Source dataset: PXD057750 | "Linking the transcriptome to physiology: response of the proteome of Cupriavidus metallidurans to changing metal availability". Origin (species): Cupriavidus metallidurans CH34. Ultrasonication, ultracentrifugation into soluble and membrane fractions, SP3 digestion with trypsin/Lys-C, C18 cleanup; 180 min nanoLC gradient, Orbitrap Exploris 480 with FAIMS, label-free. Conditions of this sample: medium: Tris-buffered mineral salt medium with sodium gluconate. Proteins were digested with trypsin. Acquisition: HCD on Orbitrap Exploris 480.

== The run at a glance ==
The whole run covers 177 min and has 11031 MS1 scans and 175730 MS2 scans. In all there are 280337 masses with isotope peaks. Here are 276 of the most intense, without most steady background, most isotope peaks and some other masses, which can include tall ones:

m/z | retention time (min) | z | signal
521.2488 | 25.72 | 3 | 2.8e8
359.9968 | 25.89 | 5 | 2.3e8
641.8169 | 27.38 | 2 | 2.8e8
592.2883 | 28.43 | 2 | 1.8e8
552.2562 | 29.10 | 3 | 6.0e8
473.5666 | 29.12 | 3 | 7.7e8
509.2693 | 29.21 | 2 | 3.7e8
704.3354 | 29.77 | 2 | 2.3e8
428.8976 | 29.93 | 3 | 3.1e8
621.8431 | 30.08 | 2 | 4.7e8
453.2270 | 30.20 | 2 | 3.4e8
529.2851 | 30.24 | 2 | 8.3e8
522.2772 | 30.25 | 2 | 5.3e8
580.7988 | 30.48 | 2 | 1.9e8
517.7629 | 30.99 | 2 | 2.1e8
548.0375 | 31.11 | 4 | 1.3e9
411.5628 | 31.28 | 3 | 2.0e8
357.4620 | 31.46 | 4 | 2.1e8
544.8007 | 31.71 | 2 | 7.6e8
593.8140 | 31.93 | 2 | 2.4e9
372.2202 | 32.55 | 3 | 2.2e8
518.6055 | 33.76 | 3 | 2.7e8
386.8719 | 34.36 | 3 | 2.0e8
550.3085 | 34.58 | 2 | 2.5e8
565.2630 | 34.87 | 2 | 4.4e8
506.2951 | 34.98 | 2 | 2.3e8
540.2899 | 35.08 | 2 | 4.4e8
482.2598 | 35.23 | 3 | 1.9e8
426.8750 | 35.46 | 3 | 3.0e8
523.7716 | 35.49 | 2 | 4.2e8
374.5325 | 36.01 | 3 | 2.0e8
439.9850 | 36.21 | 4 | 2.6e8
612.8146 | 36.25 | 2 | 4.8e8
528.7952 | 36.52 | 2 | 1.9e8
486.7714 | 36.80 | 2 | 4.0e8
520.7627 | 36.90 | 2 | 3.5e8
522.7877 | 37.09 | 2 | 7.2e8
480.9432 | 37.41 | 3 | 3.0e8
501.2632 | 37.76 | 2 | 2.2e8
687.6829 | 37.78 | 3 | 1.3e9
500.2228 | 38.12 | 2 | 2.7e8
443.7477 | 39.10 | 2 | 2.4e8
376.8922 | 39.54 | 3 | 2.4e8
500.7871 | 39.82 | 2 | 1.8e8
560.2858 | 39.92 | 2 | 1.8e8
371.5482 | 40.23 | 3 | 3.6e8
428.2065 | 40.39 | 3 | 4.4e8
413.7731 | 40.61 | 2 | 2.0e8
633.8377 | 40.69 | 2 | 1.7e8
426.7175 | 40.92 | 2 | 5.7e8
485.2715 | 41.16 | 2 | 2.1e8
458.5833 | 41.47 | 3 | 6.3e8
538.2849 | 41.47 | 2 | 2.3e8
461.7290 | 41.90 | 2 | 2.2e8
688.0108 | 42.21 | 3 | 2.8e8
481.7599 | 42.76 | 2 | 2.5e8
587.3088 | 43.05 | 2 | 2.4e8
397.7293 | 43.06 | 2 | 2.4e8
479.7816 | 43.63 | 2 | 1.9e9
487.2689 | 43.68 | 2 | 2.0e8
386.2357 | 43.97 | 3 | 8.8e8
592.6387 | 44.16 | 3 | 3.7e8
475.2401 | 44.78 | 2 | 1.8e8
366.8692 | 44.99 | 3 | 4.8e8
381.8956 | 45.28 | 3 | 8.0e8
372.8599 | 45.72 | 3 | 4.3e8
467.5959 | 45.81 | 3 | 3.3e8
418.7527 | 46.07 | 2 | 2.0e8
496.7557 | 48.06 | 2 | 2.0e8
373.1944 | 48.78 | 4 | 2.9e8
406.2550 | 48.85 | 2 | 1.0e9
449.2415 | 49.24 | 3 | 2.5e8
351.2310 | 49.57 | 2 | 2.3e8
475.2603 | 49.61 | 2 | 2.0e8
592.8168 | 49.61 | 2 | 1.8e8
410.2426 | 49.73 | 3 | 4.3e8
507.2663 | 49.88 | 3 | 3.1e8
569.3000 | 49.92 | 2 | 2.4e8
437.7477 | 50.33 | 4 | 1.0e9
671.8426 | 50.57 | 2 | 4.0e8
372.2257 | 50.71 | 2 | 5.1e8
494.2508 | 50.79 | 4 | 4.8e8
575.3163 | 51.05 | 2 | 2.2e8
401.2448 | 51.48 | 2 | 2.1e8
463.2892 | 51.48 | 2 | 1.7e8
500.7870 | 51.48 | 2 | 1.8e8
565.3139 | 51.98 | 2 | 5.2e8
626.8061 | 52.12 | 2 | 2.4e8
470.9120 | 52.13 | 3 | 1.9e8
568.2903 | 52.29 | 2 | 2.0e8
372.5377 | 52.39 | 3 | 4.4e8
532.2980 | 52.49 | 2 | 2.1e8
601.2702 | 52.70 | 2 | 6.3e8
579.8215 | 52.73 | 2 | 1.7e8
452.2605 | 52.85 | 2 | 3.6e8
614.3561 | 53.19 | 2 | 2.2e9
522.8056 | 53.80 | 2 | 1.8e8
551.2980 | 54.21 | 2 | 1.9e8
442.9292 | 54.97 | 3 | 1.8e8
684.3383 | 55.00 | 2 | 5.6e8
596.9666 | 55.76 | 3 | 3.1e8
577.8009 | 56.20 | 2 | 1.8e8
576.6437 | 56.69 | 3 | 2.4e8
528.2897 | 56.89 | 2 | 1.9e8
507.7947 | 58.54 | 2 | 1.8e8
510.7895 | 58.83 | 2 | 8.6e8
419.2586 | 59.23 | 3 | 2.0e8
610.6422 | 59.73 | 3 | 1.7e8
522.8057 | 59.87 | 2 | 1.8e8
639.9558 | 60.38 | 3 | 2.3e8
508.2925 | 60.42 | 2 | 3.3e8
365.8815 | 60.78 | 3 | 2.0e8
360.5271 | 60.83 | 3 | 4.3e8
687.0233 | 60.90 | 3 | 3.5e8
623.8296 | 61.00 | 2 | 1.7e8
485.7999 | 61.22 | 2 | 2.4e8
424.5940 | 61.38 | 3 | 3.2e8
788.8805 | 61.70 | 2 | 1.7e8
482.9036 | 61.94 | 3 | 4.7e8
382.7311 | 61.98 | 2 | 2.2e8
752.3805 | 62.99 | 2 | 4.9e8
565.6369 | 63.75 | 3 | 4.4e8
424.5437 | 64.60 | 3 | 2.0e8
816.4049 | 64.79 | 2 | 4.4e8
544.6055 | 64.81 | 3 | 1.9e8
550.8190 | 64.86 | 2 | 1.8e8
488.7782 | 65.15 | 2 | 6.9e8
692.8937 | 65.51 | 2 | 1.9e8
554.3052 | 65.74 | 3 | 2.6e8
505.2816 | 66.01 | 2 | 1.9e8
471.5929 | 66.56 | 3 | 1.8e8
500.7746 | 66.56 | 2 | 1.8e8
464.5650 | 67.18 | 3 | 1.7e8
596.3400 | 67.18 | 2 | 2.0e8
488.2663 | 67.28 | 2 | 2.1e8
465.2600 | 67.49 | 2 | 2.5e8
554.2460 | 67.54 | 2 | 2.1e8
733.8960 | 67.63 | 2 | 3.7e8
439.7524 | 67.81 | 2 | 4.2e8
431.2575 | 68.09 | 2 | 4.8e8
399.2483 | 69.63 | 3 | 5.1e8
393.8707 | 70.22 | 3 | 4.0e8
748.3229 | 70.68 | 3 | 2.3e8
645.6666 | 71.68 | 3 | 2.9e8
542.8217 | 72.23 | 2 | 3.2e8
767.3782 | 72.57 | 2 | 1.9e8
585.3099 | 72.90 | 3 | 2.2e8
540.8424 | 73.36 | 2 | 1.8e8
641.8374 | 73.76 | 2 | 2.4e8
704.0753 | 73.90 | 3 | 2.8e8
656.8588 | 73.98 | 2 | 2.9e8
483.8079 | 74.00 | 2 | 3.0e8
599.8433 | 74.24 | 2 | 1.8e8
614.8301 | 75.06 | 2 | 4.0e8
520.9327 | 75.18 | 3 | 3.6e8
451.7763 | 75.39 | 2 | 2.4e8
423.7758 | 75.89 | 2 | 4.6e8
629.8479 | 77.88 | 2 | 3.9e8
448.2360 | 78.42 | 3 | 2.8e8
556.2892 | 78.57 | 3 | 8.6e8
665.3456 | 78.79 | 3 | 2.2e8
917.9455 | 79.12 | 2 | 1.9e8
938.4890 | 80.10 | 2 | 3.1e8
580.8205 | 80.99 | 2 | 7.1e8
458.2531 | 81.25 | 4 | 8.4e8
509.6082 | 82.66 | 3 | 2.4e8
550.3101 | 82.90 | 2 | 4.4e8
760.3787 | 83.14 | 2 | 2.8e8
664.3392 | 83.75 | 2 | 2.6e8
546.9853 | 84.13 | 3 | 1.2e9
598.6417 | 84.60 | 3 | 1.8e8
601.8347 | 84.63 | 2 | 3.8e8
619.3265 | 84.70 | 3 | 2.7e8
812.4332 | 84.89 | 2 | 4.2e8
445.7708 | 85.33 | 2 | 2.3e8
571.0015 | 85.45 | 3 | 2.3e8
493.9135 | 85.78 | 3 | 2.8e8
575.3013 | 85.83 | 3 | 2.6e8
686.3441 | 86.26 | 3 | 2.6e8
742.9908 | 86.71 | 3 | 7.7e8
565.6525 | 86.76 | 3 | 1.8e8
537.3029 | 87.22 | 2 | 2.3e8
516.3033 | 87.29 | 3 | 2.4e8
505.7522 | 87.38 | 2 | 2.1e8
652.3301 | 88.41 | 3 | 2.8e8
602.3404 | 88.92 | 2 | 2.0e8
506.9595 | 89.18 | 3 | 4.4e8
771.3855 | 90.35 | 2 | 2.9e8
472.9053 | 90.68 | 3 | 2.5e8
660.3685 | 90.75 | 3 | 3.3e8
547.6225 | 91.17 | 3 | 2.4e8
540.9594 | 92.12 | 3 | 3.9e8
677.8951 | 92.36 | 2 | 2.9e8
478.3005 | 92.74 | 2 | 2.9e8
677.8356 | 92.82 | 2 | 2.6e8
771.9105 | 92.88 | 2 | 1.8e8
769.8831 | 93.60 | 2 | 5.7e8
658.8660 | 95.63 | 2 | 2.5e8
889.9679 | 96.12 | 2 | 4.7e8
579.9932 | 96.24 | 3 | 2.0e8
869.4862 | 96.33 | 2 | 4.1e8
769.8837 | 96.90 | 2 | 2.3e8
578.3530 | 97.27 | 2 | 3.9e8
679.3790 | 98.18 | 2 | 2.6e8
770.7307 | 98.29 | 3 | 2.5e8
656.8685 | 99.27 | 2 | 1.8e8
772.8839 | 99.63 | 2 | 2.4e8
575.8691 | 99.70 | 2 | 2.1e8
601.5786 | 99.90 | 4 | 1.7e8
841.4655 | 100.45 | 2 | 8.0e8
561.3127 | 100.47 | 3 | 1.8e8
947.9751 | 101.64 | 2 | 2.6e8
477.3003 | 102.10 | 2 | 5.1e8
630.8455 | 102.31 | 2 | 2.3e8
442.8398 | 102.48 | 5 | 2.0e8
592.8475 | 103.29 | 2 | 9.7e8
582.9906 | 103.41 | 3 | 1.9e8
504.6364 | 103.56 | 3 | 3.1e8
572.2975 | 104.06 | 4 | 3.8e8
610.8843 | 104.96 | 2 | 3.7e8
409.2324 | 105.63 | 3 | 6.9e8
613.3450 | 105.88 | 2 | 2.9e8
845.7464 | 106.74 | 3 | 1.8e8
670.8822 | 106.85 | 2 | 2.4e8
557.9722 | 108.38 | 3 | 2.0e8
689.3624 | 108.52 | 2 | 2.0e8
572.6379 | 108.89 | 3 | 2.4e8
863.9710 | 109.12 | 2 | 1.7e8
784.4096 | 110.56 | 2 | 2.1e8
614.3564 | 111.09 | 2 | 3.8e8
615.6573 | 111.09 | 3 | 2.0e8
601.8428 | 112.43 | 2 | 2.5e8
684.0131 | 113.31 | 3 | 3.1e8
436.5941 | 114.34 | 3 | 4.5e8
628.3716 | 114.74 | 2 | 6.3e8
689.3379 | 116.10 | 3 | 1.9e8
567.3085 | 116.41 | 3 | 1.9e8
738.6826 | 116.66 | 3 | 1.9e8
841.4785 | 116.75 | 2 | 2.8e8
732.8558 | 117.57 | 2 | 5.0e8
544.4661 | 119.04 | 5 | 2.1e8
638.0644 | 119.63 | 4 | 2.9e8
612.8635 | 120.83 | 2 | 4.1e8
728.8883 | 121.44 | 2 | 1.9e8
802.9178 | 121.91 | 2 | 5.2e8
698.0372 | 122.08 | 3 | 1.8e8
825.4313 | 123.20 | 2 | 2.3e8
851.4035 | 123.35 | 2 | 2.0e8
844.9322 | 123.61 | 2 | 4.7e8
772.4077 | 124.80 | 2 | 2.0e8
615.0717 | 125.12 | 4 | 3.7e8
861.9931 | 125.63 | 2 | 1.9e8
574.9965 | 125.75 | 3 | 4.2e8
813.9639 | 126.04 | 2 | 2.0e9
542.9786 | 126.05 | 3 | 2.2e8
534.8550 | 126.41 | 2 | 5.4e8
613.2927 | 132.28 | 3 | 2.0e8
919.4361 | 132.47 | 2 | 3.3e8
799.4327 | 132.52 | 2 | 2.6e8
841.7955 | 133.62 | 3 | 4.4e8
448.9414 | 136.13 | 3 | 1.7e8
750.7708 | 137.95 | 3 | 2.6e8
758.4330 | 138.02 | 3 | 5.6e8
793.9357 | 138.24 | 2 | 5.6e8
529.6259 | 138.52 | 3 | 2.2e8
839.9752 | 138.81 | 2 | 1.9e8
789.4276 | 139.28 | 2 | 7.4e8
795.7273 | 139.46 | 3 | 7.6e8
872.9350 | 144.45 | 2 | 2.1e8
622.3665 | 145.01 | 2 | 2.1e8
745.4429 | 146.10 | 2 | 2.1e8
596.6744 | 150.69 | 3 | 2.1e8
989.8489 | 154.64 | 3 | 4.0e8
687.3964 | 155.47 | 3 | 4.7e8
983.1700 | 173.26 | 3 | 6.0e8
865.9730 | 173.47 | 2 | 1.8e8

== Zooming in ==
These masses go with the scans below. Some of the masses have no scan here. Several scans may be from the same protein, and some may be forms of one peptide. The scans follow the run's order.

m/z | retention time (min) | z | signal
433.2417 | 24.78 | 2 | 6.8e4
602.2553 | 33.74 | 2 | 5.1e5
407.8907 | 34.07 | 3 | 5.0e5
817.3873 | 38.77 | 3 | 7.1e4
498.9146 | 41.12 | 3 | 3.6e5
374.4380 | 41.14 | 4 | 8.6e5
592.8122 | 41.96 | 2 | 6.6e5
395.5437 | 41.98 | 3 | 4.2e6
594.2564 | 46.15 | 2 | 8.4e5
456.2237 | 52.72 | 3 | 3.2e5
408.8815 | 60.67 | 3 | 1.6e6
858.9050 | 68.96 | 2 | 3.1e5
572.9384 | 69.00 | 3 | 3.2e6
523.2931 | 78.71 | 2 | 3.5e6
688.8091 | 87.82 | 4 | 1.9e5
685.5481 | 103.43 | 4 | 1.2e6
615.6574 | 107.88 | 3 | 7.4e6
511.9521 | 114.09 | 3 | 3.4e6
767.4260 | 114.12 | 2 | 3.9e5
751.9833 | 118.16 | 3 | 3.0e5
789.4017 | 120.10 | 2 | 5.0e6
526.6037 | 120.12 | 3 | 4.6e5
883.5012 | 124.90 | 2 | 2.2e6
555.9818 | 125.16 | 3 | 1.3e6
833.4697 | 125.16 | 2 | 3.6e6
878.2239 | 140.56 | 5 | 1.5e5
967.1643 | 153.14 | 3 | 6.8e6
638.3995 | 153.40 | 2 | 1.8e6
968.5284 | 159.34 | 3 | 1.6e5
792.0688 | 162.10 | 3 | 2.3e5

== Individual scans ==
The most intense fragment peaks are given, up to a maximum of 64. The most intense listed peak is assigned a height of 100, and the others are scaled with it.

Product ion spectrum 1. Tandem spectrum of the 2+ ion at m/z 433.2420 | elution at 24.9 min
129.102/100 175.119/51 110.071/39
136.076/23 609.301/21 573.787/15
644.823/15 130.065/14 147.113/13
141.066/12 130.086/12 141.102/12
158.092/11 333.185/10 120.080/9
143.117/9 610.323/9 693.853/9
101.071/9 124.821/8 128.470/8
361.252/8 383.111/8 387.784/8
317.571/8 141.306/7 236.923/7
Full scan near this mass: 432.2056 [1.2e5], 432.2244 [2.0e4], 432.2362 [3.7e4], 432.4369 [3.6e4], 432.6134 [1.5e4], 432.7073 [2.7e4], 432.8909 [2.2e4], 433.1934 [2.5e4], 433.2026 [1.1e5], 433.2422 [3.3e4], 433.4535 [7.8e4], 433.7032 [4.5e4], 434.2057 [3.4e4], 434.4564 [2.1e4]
Call: unassigned

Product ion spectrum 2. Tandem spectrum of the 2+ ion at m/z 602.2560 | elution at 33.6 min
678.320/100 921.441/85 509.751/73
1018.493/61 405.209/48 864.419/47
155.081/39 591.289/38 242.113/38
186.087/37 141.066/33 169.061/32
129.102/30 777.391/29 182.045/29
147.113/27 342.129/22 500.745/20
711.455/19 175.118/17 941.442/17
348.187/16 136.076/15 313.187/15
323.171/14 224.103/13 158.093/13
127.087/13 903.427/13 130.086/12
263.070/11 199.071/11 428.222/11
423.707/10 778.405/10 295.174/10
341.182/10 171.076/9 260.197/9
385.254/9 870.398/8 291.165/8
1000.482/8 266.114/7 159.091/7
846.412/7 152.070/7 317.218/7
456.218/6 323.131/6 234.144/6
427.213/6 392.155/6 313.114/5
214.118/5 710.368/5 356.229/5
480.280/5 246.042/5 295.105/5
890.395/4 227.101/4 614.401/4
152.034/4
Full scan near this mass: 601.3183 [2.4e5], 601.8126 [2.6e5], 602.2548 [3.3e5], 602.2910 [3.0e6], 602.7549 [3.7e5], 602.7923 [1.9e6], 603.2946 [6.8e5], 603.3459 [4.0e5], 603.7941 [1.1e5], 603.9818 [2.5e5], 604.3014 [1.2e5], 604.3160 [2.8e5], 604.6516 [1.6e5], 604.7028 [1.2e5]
Call: DM[Oxidation]AC[Carbamidomethyl]ETYGLK
Confidence in the match: fairly confident
Close rivals: none
From: Transcriptional regulator, LysR-family (phcA, Q1LJ26)
Assigned peaks:
  129.10 y1-H2O
  147.11 y1
  941.44 y8
  136.08 Imm-Y
  130.09 y1-NH3
  263.07 b2
  199.07 b2-CH4SO
  260.20 y2
  870.40 y7
  291.17 y5++
  317.22 y3
  710.37 y6
  480.28 y4
Likely co-fragmented peptide: ANPGSVSWGGGSK/2 at m/z 602.29, with b2 186.09, y2 234.14, y4 348.19, y5 405.21, y6 591.29, y7 678.32, y8 777.39, y9 864.42, y10 921.44, y11 1018.49

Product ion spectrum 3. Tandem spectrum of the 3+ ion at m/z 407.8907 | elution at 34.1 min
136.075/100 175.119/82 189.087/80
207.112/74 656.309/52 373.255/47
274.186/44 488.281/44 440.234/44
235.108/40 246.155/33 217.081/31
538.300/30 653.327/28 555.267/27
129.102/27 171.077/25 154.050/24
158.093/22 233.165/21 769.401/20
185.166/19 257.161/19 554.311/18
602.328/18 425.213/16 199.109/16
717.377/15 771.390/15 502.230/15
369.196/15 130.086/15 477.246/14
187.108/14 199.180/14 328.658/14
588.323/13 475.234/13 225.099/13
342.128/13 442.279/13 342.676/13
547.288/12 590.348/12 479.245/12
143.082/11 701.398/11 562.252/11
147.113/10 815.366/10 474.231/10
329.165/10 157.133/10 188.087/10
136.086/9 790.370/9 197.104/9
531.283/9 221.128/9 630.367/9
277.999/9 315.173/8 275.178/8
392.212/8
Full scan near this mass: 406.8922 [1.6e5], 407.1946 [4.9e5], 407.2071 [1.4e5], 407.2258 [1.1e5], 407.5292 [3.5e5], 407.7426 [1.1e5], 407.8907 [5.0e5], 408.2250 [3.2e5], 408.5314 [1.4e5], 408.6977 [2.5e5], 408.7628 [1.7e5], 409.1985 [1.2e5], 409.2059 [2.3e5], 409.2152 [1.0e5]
Call: unassigned

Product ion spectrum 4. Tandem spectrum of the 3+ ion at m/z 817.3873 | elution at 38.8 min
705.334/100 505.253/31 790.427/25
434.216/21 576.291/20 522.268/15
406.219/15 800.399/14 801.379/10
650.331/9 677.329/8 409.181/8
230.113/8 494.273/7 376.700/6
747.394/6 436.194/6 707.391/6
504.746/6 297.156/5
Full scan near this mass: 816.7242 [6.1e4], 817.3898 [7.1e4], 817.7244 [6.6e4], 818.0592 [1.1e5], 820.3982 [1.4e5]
Call: unknown

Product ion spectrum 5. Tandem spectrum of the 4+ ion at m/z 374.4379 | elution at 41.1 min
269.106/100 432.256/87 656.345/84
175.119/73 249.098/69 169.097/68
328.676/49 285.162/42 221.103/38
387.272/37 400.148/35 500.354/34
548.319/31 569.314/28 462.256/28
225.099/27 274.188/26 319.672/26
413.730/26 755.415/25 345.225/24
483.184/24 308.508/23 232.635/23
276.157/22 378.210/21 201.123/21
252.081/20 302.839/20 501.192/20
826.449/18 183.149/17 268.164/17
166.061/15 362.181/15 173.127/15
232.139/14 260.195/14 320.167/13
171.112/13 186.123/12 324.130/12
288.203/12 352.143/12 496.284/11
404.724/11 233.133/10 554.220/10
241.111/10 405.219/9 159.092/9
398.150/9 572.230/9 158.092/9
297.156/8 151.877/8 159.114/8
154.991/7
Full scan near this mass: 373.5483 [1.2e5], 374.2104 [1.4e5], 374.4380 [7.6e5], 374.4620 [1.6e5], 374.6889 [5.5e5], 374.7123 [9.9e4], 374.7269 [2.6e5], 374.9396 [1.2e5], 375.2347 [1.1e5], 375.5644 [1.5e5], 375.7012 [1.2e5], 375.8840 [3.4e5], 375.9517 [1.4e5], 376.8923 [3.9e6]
Call: MHMTAPAVSHSLGR
Confidence in the match: confident
Close rivals: none
From: Transcriptional regulator, LysR-family (phcA, Q1LJ26)
Assigned peaks:
  269.11 b2
  432.26 y4
  656.35 y6
  175.12 y1
  169.10 internal-AP
  328.68 y6++
  285.16 y5++
  400.15 b3
  569.31 y5
  462.26 y9++
  225.10 internal-SH
  319.67 y6-H2O++
  413.73 y8++
  755.42 y7
  345.23 y3
  483.18 b4-H2O
  308.51 y9+++
  276.16 y8+++
  378.21 y7++
  201.12 internal-SL
  501.19 b4
  826.45 y8
  268.16 internal-PAV
  173.13 internal-SL-CO
  232.14 y2
  320.17 y6-NH3++
  171.11 internal-AV
  404.72 y8-H2O++
  554.22 b5-H2O
  241.11 a2
  405.22 y8-NH3++
  572.23 b5
  158.09 y1-NH3

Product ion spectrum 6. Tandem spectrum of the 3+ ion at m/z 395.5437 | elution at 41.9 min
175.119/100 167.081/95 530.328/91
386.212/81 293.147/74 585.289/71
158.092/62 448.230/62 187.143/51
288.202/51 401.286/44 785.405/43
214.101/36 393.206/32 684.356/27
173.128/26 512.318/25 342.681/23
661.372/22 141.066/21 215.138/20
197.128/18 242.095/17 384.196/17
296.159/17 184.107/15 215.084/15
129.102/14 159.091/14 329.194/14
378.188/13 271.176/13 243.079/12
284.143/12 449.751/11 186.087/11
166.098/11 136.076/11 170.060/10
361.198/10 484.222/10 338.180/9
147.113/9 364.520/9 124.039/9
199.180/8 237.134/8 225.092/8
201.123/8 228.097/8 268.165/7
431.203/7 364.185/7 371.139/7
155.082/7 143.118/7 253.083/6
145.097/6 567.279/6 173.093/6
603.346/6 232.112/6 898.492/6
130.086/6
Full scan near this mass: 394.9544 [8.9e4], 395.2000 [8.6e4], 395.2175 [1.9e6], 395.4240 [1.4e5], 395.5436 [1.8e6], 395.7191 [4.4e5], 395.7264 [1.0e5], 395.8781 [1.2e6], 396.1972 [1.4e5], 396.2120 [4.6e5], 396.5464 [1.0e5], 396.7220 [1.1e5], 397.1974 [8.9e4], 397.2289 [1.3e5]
Call: NATLTVHSWR
Confidence in the match: confident
Close rivals: none
From: Transcriptional regulator, LysR-family (phcA, Q1LJ26)
Assigned peaks:
  175.12 y1
  293.15 y4++
  585.29 y4
  158.09 a2
  448.23 y3
  785.41 y6
  393.21 y6++
  684.36 y5
  342.68 y5++
  384.20 y6-H2O++
  159.09 Imm-W
  284.14 y4-H2O++
  449.75 y7++
  186.09 b2
  361.20 y2
  338.18 internal-TVH
  431.20 y3-NH3
  567.28 y4-H2O
  898.49 y7

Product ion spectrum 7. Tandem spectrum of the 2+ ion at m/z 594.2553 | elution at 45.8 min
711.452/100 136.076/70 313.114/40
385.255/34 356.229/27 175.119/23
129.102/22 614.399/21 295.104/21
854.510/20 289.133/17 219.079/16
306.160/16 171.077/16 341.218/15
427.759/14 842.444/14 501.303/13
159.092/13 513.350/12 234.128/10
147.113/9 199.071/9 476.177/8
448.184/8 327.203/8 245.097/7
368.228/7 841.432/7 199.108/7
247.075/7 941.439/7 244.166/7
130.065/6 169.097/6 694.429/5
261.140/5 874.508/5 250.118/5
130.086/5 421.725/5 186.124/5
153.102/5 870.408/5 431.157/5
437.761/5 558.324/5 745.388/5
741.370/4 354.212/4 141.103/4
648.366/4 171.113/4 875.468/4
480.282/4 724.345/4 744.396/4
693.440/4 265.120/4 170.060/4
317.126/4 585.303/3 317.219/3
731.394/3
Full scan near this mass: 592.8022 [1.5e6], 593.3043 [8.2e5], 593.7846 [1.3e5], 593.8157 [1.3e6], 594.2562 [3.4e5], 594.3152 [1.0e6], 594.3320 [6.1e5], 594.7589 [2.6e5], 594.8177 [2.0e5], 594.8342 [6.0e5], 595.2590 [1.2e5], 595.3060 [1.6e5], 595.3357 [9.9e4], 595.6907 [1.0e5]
Against scan 2, this peptide measures about 16.00 Da lighter. Recurring here: scan 2's y1, y3, y4, y7 and y8. Moved by the same mass: scan 2's b2 to 247.08.
Call: DMAC[Carbamidomethyl]ETYGLK
Confidence in the match: confident
Close rivals: none
From: Transcriptional regulator, LysR-family (phcA, Q1LJ26)
Assigned peaks:
  136.08 Imm-Y
  129.10 y1-H2O
  219.08 a2
  147.11 y1
  247.08 b2
  941.44 y8
  130.09 y1-NH3
  870.41 y7
  480.28 y4
  317.22 y3

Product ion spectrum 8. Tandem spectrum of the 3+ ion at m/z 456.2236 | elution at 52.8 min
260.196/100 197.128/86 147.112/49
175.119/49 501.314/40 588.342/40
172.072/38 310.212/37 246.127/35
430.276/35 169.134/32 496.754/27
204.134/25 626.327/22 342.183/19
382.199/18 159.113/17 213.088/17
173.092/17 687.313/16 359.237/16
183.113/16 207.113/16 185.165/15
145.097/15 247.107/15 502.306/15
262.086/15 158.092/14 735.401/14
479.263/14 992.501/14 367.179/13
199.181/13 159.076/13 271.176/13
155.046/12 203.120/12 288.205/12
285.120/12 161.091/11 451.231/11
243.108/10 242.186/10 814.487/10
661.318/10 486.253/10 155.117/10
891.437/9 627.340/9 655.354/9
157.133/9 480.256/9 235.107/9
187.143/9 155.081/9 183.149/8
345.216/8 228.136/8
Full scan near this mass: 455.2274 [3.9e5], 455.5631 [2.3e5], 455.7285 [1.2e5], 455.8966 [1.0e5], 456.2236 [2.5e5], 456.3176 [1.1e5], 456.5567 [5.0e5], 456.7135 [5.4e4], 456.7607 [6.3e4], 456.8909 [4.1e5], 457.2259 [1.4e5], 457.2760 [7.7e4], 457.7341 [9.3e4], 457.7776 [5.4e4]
Call: TC[Carbamidomethyl]ITGAHFFQGK
Confidence in the match: confident
Close rivals: none
From: 2Fe-2S iron-sulfur cluster binding domain protein (Rmet_1416, Q1LNH7)
Assigned peaks:
  147.11 y1
  496.75 y9++
  204.13 y2
  626.33 y5
  382.20 y6++
  262.09 b2
  479.26 y4
  992.50 y9
  891.44 y8

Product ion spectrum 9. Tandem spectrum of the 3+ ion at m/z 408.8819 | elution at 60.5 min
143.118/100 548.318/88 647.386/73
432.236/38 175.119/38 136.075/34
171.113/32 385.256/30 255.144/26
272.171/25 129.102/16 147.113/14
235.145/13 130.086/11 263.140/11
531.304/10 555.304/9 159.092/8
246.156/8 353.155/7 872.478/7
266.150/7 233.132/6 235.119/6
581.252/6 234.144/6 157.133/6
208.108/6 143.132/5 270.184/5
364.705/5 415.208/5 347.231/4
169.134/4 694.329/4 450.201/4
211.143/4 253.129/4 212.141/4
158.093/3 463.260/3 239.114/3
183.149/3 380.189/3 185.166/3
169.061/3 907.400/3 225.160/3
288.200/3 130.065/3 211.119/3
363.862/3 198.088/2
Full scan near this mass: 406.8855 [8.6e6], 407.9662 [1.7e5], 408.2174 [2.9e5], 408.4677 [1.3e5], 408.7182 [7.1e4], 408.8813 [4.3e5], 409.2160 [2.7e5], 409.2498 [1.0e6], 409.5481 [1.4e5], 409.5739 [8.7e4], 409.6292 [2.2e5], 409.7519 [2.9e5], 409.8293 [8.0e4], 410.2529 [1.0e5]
Call: NTHPMLVWAR
Confidence in the match: confident
Close rivals: none
From: Transcriptional regulator, LysR-family (phcA, Q1LJ26)
Assigned peaks:
  432.24 y3
  175.12 y1
  531.30 y4
  159.09 Imm-W
  246.16 y2
  353.16 b3
  872.48 y7
  581.25 b5
  208.11 y3-NH3++
  415.21 y3-NH3
  694.33 b6
  158.09 y1-NH3
  198.09 b2-H2O

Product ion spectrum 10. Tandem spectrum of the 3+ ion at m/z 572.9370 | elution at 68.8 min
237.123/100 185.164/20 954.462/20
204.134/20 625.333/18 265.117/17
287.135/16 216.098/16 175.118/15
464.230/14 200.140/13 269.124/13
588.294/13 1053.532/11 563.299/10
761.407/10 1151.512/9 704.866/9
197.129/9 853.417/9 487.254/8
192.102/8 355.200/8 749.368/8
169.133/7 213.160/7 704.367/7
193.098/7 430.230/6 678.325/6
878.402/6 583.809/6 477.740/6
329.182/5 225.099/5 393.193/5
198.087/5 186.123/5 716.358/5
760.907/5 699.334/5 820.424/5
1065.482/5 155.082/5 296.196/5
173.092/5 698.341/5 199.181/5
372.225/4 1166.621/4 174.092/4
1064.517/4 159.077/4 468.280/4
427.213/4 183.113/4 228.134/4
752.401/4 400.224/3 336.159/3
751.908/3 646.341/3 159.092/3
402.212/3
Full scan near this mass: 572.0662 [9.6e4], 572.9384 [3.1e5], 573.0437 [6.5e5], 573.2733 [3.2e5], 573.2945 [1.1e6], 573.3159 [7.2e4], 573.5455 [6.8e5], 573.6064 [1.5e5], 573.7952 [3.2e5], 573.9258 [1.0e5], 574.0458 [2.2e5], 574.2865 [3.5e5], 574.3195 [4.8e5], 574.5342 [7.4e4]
Call: LVESHSWEADVASMR
Confidence in the match: confident
Close rivals: none
From: Transcriptional regulator, LysR-family (phcA, Q1LJ26)
Assigned peaks:
  185.16 a2
  175.12 y1
  464.23 y4
  563.30 y5
  1151.51 y10
  749.37 y7
  213.16 b2
  678.33 y6
  878.40 y8
  393.19 y3
  159.09 Imm-W

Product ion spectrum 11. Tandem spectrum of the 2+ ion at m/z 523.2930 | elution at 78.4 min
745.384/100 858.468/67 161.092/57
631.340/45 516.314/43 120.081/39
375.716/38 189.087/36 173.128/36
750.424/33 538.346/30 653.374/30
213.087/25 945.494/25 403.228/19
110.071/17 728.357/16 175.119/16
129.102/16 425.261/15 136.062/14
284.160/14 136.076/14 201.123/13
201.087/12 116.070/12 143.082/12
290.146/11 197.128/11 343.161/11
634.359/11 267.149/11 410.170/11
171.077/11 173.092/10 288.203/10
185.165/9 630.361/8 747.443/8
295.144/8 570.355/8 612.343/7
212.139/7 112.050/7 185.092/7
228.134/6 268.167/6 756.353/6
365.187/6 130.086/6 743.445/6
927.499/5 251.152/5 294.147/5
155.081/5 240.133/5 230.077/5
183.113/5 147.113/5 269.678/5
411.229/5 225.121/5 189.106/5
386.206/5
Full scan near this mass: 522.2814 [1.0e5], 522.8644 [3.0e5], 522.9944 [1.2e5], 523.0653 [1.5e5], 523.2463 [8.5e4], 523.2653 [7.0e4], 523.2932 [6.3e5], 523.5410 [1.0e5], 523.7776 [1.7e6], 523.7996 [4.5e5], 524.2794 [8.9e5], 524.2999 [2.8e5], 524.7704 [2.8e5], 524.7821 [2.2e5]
Call: [Gln->pyro-Glu]-QLAPDLHIR
Confidence in the match: confident
Close rivals: none
From: Transcriptional regulator, LysR-family (phcA, Q1LJ26)
Assigned peaks:
  375.72 y6++
  750.42 y6
  538.35 y4
  653.37 y5
  110.07 Imm-H
  175.12 y1
  425.26 y3
  197.13 a2
  288.20 y2
  268.17 a3
  269.68 y4++
  225.12 b2
Likely co-fragmented peptide: TSLNDLLRD/2 at m/z 523.78, with b2 189.09, y2 290.15, y3 403.23, y4 516.31, y5 631.34, y6 745.38, y7 858.47, y8 945.49

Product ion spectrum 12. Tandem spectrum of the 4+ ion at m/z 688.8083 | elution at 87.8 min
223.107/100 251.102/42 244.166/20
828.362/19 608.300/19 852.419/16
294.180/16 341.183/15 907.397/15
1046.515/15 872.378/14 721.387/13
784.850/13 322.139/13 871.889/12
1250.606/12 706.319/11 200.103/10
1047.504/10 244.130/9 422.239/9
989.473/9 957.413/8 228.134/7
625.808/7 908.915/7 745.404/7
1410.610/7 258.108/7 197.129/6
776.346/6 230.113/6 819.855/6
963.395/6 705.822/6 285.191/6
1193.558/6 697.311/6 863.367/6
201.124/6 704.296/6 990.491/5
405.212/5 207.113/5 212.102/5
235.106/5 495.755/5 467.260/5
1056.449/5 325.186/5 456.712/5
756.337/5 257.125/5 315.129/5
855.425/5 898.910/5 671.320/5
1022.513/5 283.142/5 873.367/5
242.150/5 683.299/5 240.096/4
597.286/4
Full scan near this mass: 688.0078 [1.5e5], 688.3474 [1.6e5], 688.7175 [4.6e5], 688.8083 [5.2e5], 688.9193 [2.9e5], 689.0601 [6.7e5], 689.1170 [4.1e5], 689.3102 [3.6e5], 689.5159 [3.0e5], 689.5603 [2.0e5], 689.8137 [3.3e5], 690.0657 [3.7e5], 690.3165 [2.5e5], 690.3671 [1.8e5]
Call: none found

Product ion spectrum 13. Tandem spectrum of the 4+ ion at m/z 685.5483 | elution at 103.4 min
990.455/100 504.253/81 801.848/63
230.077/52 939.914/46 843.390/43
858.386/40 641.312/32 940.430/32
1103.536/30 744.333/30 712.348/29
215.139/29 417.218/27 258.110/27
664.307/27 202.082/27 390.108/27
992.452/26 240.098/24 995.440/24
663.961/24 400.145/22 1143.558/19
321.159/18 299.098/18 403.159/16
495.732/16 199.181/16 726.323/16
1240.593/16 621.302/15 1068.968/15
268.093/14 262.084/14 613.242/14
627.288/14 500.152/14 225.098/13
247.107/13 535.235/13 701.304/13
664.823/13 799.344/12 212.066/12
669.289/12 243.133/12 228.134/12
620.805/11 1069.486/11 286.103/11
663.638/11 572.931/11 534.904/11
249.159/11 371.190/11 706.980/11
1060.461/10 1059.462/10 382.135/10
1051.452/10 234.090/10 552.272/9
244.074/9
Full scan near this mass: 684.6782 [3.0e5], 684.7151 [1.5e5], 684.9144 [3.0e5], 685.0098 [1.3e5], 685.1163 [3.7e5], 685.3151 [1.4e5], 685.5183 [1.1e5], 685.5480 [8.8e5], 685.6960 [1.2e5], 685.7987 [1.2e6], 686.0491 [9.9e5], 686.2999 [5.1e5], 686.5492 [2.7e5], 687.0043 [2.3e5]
Call: NDC[Carbamidomethyl]TLEQYLDC[Carbamidomethyl]SHIFMAHSGGAGR
Confidence in the match: confident
Close rivals: none
From: Transcriptional regulator, LysR-family (phcA, Q1LJ26)
Assigned peaks:
  990.46 y10
  504.25 y6
  801.85 y15++
  230.08 b2
  939.91 y17++
  843.39 y9
  858.39 y16++
  641.31 y7
  1103.54 y11
  744.33 y14++
  712.35 y8
  215.14 internal-TL
  417.22 y5
  258.11 internal-EQ
  664.31 y13++
  202.08 a2
  390.11 b3
  240.10 internal-EQ-H2O
  995.44 y18-NH3++
  321.16 y7++
  495.73 y10++
  1240.59 y12
  621.30 y12++ isotope
  262.08 internal-C[Carbamidomethyl]T
  500.15 internal-DC[Carbamidomethyl]SH
  225.10 internal-SH
  535.24 y15+++ isotope
  212.07 b2-H2O
  243.13 internal-LE
  620.81 y12++
  534.90 y15+++
  371.19 internal-LEQ
  1059.46 y19-H2O++
  234.09 internal-C[Carbamidomethyl]T-CO
  552.27 y11++
  244.07 internal-C[Carbamidomethyl]T-H2O

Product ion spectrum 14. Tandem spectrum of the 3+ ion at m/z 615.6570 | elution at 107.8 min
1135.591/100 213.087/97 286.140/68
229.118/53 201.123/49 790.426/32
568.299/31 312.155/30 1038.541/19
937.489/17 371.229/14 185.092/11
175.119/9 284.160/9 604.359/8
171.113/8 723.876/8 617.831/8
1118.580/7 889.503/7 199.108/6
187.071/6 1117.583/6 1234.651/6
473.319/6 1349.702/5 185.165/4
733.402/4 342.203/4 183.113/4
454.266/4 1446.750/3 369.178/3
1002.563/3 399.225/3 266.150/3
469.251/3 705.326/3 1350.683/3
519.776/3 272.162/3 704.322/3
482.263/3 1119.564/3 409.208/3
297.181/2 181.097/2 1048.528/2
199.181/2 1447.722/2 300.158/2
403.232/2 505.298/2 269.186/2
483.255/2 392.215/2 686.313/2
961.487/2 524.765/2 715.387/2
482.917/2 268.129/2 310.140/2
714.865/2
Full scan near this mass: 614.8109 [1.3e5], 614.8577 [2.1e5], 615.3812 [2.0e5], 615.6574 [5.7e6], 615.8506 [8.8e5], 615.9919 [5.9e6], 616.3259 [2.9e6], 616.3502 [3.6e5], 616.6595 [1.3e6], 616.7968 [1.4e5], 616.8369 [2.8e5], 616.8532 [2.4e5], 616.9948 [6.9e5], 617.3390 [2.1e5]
Call: DVGPLEVPVGLMMIDFL
Confidence in the match: leaning
Close rivals: none
From: 2Fe-2S iron-sulfur cluster binding domain protein (Rmet_1416, Q1LNH7), if the peptide is right
Assigned peaks:
  1135.59 y10
  1038.54 y9
  1118.58 y10-H2O isotope
  1117.58 y10-H2O
  1234.65 y11
  454.27 a5
  369.18 b4
  482.26 b5

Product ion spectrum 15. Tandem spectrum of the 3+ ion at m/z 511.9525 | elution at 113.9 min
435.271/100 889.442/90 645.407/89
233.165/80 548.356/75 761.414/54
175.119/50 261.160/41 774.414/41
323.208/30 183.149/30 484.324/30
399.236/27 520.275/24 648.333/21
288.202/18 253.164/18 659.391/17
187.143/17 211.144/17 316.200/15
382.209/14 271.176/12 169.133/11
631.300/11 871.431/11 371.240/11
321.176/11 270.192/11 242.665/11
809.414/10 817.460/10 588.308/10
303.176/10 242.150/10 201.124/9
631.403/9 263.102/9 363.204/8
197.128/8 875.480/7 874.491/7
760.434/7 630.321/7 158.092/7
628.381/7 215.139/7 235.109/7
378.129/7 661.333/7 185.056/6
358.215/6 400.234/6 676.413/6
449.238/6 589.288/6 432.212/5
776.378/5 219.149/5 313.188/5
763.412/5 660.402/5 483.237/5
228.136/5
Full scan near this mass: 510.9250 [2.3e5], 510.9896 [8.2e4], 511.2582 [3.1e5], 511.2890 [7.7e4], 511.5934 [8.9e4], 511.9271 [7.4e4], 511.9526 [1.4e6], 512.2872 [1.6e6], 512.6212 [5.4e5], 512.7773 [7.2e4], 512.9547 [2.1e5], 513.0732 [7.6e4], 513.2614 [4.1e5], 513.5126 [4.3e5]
Call: LREIFDDPLFIR
Confidence in the match: confident
Close rivals: none
From: Transcriptional regulator, LysR-family (phcA, Q1LJ26)
Assigned peaks:
  435.27 y3
  889.44 b7
  645.41 y5
  233.17 internal-IF-CO
  548.36 y4
  175.12 y1
  261.16 internal-IF
  774.41 b6
  323.21 y5++
  183.15 internal-PL-CO
  399.24 b3
  288.20 y2
  253.16 b2-NH3
  659.39 b5
  211.14 internal-PL
  382.21 b3-NH3
  271.18 y2-NH3
  871.43 b7-H2O
  371.24 a3
  270.19 b2
  263.10 internal-FD
  760.43 y6
  158.09 y1-NH3
  628.38 y5-NH3
  235.11 internal-FD-CO
  378.13 internal-FDD
  358.22 internal-PLF

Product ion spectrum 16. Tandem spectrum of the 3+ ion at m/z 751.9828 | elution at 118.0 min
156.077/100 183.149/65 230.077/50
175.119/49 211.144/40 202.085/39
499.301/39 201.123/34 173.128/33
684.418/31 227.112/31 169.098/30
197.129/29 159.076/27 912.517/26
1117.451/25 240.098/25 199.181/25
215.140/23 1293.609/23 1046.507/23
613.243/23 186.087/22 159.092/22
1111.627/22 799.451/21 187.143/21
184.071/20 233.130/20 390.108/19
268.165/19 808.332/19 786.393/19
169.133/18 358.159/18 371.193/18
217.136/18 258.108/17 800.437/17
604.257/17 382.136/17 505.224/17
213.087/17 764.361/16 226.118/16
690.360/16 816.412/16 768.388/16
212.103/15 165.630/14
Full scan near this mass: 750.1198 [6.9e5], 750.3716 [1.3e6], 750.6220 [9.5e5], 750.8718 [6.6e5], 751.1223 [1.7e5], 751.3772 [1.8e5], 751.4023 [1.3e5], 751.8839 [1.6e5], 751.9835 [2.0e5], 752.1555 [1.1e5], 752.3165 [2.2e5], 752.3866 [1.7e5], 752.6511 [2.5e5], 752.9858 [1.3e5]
Relative to scan 13, the neutral mass is about 485.24 Da lighter. Shared peaks include that scan's b2 and b3. Moved by the same mass: scan 13's y7 to 156.08 (y1 here), y8 to 227.11 (y2 here), y9 to 358.16 (y3 here), y10 to 505.22 (y4 here).
Call: NDC[Carbamidomethyl]TLEQYLDC[Carbamidomethyl]SHIFMAH
Confidence in the match: fairly confident
Close rivals: none
From: Transcriptional regulator, LysR-family (phcA, Q1LJ26)
Assigned peaks:
  156.08 y1
  230.08 b2
  202.09 a2
  227.11 y2
  1117.45 y9
  390.11 b3
  358.16 y3
  371.19 internal-LEQ
  505.22 y4

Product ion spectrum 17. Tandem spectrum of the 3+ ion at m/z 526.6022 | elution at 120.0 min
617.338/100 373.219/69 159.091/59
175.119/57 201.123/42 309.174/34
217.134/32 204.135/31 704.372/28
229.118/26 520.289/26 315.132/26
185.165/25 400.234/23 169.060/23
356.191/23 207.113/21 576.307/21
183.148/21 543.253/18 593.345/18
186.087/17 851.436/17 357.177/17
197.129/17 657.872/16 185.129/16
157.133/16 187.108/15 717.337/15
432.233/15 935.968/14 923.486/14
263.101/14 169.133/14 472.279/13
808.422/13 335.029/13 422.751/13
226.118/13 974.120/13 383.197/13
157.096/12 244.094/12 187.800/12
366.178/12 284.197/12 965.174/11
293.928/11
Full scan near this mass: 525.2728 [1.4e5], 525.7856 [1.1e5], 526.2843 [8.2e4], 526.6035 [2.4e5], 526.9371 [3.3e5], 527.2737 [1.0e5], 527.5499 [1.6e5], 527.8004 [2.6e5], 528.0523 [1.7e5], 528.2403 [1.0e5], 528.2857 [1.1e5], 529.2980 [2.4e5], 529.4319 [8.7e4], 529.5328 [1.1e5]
Call: ANELDLAFSPFPTR
Confidence in the match: confident
Close rivals: none
From: Transcriptional regulator, LysR-family (phcA, Q1LJ26)
Assigned peaks:
  617.34 y5
  373.22 y3
  175.12 y1
  309.17 y5++
  704.37 y6
  520.29 y4
  315.13 b3
  169.06 b2-NH3
  356.19 y3-NH3
  186.09 b2
  851.44 y7
  357.18 internal-NEL

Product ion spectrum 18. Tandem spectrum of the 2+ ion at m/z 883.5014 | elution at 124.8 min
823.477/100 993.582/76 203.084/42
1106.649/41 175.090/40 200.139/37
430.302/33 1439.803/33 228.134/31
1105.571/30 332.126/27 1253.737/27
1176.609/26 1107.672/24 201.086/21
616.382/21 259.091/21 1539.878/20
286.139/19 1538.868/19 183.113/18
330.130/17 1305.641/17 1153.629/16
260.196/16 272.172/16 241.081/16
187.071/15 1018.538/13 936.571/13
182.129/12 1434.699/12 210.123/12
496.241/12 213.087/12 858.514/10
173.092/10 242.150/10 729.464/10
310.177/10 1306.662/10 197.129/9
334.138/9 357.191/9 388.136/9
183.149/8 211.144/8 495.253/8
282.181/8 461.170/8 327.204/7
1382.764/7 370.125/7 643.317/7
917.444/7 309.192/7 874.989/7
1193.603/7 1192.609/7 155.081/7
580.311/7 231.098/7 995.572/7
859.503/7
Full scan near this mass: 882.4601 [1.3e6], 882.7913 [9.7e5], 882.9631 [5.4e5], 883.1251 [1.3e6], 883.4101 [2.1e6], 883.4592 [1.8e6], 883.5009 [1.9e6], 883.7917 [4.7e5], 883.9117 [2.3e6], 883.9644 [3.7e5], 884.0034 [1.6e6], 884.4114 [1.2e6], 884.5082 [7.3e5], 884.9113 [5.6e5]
Call: QVVGEFLGLPAAAAAVPR
Confidence in the match: confident
Close rivals: none
From: Transcriptional regulator, LysR-family (phcA, Q1LJ26)
Assigned peaks:
  823.48 y9
  993.58 y11
  200.14 a2
  1439.80 y15
  228.13 b2
  1253.74 y13
  1539.88 y16 isotope
  286.14 internal-VGE
  1538.87 y16
  272.17 y2
  187.07 internal-GE
  936.57 y10
  210.12 b2-H2O
  496.24 b5-NH3
  242.15 internal-AAV
  310.18 b3-NH3
  197.13 internal-VP
  334.14 internal-GEF
  183.15 internal-LP-CO
  211.14 internal-LP
  495.25 b5-H2O
  282.18 internal-LPA
  327.20 b3
  1382.76 y14
  643.32 b6-NH3
  309.19 b3-H2O
  874.99 p-NH3++
Likely co-fragmented peptide: MAEEEASC[Carbamidomethyl]ELWGLLK/2 at m/z 883.41, with b2 203.08, y2 260.20, b3 332.13, y4 430.30, b4 461.17, y5 616.38, y6 729.46, y7 858.51, y8 1018.54, y9 1105.57, y10 1176.61, y12 1434.70

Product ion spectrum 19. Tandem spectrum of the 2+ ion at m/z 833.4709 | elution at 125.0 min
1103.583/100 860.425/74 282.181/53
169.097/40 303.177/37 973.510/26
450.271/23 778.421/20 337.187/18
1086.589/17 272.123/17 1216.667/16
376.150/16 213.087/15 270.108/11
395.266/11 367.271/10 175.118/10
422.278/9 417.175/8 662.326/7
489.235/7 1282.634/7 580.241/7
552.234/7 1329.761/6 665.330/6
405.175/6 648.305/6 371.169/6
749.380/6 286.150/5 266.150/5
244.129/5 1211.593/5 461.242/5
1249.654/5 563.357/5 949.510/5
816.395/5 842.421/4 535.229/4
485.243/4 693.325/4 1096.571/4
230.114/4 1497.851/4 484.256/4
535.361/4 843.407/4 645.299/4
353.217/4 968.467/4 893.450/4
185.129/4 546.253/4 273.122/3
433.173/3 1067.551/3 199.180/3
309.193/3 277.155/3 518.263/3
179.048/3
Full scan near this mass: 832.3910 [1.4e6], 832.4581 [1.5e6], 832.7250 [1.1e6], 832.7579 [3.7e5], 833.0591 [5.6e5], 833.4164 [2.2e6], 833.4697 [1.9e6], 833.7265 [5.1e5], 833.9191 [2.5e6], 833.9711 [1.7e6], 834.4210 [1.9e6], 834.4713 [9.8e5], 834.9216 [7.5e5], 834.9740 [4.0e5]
Call: PAPALIPLDYALQQR
Confidence in the match: confident
Close rivals: none
From: Transcriptional regulator, LysR-family (phcA, Q1LJ26)
Assigned peaks:
  1103.58 y9
  282.18 internal-PAL
  169.10 b2
  303.18 y2
  450.27 b5
  778.42 y6
  337.19 b4
  1216.67 y10
  395.27 internal-PALI
  175.12 y1
  422.28 a5
  489.24 internal-PLDY
  1329.76 y11
  286.15 y2-NH3
  266.15 b3
  563.36 b6
  1497.85 y13
  535.36 a6
  353.22 internal-APAL
  893.45 y7
  309.19 a4

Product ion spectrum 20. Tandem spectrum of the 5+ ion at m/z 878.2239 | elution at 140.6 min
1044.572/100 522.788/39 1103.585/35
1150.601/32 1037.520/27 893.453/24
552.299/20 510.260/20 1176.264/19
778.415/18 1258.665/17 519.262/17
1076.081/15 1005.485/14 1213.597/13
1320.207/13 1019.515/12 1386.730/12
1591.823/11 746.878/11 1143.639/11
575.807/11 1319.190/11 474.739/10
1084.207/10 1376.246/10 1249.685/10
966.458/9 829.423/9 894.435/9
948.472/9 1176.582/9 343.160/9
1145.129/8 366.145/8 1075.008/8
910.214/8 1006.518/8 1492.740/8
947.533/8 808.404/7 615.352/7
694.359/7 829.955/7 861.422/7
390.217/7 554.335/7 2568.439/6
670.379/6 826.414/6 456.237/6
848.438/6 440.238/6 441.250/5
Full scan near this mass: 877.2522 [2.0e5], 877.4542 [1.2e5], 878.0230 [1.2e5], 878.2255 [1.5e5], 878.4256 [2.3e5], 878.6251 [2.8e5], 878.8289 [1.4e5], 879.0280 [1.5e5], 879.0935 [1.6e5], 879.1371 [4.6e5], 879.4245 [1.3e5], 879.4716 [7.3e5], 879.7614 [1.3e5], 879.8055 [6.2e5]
Call: NDC[Carbamidomethyl]TLEQYLDC[Carbamidomethyl]SHIFMAHSGGAGRPAPALIPLDYALQQR at M+1
Confidence in the match: tentative
Close rivals: none
From: Transcriptional regulator, LysR-family (phcA, Q1LJ26), if the peptide is right
Assigned peaks:
  1103.59 y9
  893.45 y7
  552.30 y9++
  778.42 y6
  1076.08 y21++
  1319.19 y25++
  1006.52 y8
  615.35 y5

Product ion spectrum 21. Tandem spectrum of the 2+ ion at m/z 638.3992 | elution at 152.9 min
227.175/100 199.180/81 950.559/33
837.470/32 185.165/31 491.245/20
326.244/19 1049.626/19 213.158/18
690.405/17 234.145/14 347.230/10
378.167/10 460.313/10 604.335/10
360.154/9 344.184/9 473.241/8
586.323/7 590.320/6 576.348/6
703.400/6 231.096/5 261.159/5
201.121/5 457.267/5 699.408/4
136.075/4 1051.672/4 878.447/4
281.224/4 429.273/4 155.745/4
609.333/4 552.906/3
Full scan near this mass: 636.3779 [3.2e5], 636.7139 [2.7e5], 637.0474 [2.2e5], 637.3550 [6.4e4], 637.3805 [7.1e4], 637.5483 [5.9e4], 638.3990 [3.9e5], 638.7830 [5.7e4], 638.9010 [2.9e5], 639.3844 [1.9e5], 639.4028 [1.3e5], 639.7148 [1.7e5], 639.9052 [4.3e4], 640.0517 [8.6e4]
Call: LLVIFTELLSK
Confidence in the match: confident
Close rivals: none
From: Transcriptional regulator, LysR-family (phcA, Q1LJ26)
Assigned peaks:
  227.18 b2
  199.18 a2
  950.56 y8
  837.47 y7
  185.17 internal-LV-CO
  326.24 b3
  1049.63 y9
  213.16 internal-LV
  690.41 y6
  234.15 y2
  347.23 y3
  378.17 internal-FTE
  460.31 y4
  360.15 internal-FTE-H2O
  344.18 internal-TEL
  231.10 internal-TE
  261.16 internal-IF
  457.27 internal-TELL

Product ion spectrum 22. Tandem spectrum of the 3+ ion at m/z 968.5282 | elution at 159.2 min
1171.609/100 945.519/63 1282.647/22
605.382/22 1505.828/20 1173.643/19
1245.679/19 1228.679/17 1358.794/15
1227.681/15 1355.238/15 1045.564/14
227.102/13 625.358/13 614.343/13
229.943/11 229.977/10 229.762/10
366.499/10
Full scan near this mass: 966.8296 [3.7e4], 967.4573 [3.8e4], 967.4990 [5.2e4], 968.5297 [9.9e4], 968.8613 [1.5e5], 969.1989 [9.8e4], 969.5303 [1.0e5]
Call: LLEGPLHVDALSLFVQPEPGADFIVAR
Confidence in the match: fairly confident
Close rivals: none
From: DUF1045 domain-containing protein (Rmet_0769, Q1LQC1)
Assigned peaks:
  1171.61 y11
  945.52 y9
  1282.65 y12-NH3
  605.38 y5
  1505.83 b14
  1245.68 b12
  1228.68 b12-H2O isotope
  1358.79 b13
  1227.68 b12-H2O
  1045.56 b10
  227.10 internal-PE
  614.34 b12-H2O++

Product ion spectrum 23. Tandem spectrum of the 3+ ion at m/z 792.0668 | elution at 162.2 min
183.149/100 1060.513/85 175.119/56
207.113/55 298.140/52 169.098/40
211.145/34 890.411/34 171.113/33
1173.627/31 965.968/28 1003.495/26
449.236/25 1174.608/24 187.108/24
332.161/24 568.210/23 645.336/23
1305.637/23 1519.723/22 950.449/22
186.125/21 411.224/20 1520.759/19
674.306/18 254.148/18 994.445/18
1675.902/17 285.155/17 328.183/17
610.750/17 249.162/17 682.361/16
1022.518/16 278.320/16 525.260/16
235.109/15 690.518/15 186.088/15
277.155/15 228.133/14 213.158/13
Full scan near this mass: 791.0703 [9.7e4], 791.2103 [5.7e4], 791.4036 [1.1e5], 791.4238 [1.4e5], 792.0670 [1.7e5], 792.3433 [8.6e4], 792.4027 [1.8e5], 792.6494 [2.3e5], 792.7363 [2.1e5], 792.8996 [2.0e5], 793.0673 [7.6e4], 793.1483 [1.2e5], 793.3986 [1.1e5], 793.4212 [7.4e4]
Call: AYPLPAELNTMLGLNMFWHR
Confidence in the match: fairly confident
Close rivals: none
From: Transcriptional regulator, LysR-family (phcA, Q1LJ26)
Assigned peaks:
  1060.51 y8
  175.12 y1
  207.11 a2
  298.14 internal-PAE
  890.41 y6
  1003.50 y7
  332.16 b3
  645.34 y4
  1519.72 y12
  411.22 internal-LPAE
  285.16 internal-GLN
  235.11 b2

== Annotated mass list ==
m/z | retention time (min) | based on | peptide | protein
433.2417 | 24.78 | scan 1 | not assigned | -
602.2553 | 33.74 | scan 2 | DM[Oxidation]AC[Carbamidomethyl]ETYGLK | phcA
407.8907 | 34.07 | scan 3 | not assigned | -
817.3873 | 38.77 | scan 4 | not assigned | -
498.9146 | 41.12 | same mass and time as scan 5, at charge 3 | MHMTAPAVSHSLGR | phcA
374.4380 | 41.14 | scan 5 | MHMTAPAVSHSLGR | phcA
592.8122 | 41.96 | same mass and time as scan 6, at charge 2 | NATLTVHSWR | phcA
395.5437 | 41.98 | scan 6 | NATLTVHSWR | phcA
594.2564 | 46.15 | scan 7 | DMAC[Carbamidomethyl]ETYGLK | phcA
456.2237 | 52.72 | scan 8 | TC[Carbamidomethyl]ITGAHFFQGK | 2Fe-2S iron-sulfur cluster binding domain protein (Q1LNH7)
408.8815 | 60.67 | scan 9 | NTHPMLVWAR | phcA
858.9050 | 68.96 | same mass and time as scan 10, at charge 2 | LVESHSWEADVASMR | phcA
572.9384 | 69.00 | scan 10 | LVESHSWEADVASMR | phcA
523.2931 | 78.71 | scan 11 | [Gln->pyro-Glu]-QLAPDLHIR | phcA
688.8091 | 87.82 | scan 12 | not assigned | -
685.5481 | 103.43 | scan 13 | NDC[Carbamidomethyl]TLEQYLDC[Carbamidomethyl]SHIFMAHSGGAGR | phcA
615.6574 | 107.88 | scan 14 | DVGPLEVPVGLMMIDFL (uncertain) | 2Fe-2S iron-sulfur cluster binding domain protein (Q1LNH7), if the peptide is right
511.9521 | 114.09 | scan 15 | LREIFDDPLFIR | phcA
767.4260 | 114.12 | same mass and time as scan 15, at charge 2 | LREIFDDPLFIR | phcA
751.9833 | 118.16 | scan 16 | NDC[Carbamidomethyl]TLEQYLDC[Carbamidomethyl]SHIFMAH | phcA
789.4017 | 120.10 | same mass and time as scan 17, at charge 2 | ANELDLAFSPFPTR | phcA
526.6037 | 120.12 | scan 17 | ANELDLAFSPFPTR | phcA
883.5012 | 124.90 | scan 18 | QVVGEFLGLPAAAAAVPR | phcA
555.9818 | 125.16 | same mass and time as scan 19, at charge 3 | PAPALIPLDYALQQR | phcA
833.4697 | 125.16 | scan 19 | PAPALIPLDYALQQR | phcA
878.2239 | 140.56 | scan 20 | NDC[Carbamidomethyl]TLEQYLDC[Carbamidomethyl]SHIFMAHSGGAGRPAPALIPLDYALQQR at M+1 (uncertain) | phcA, if the peptide is right
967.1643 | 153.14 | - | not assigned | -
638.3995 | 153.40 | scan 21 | LLVIFTELLSK | phcA
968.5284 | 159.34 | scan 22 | LLEGPLHVDALSLFVQPEPGADFIVAR | DUF1045 domain-containing protein (Q1LQC1)
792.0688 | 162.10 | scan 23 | AYPLPAELNTMLGLNMFWHR | phcA

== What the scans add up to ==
- Scans 2, 5, 6, 7, 9, 10, 11, 13, 15, 16, 17, 18, 19, 21 and 23: 14 peptides of Transcriptional regulator, LysR-family (phcA, Q1LJ26). These scans cover residues 8-18, 28-53, 120-157, 184-222, 227-236, 257-286, 289-298 and 303-320 of its 333 residues. Scan 20 may belong here too.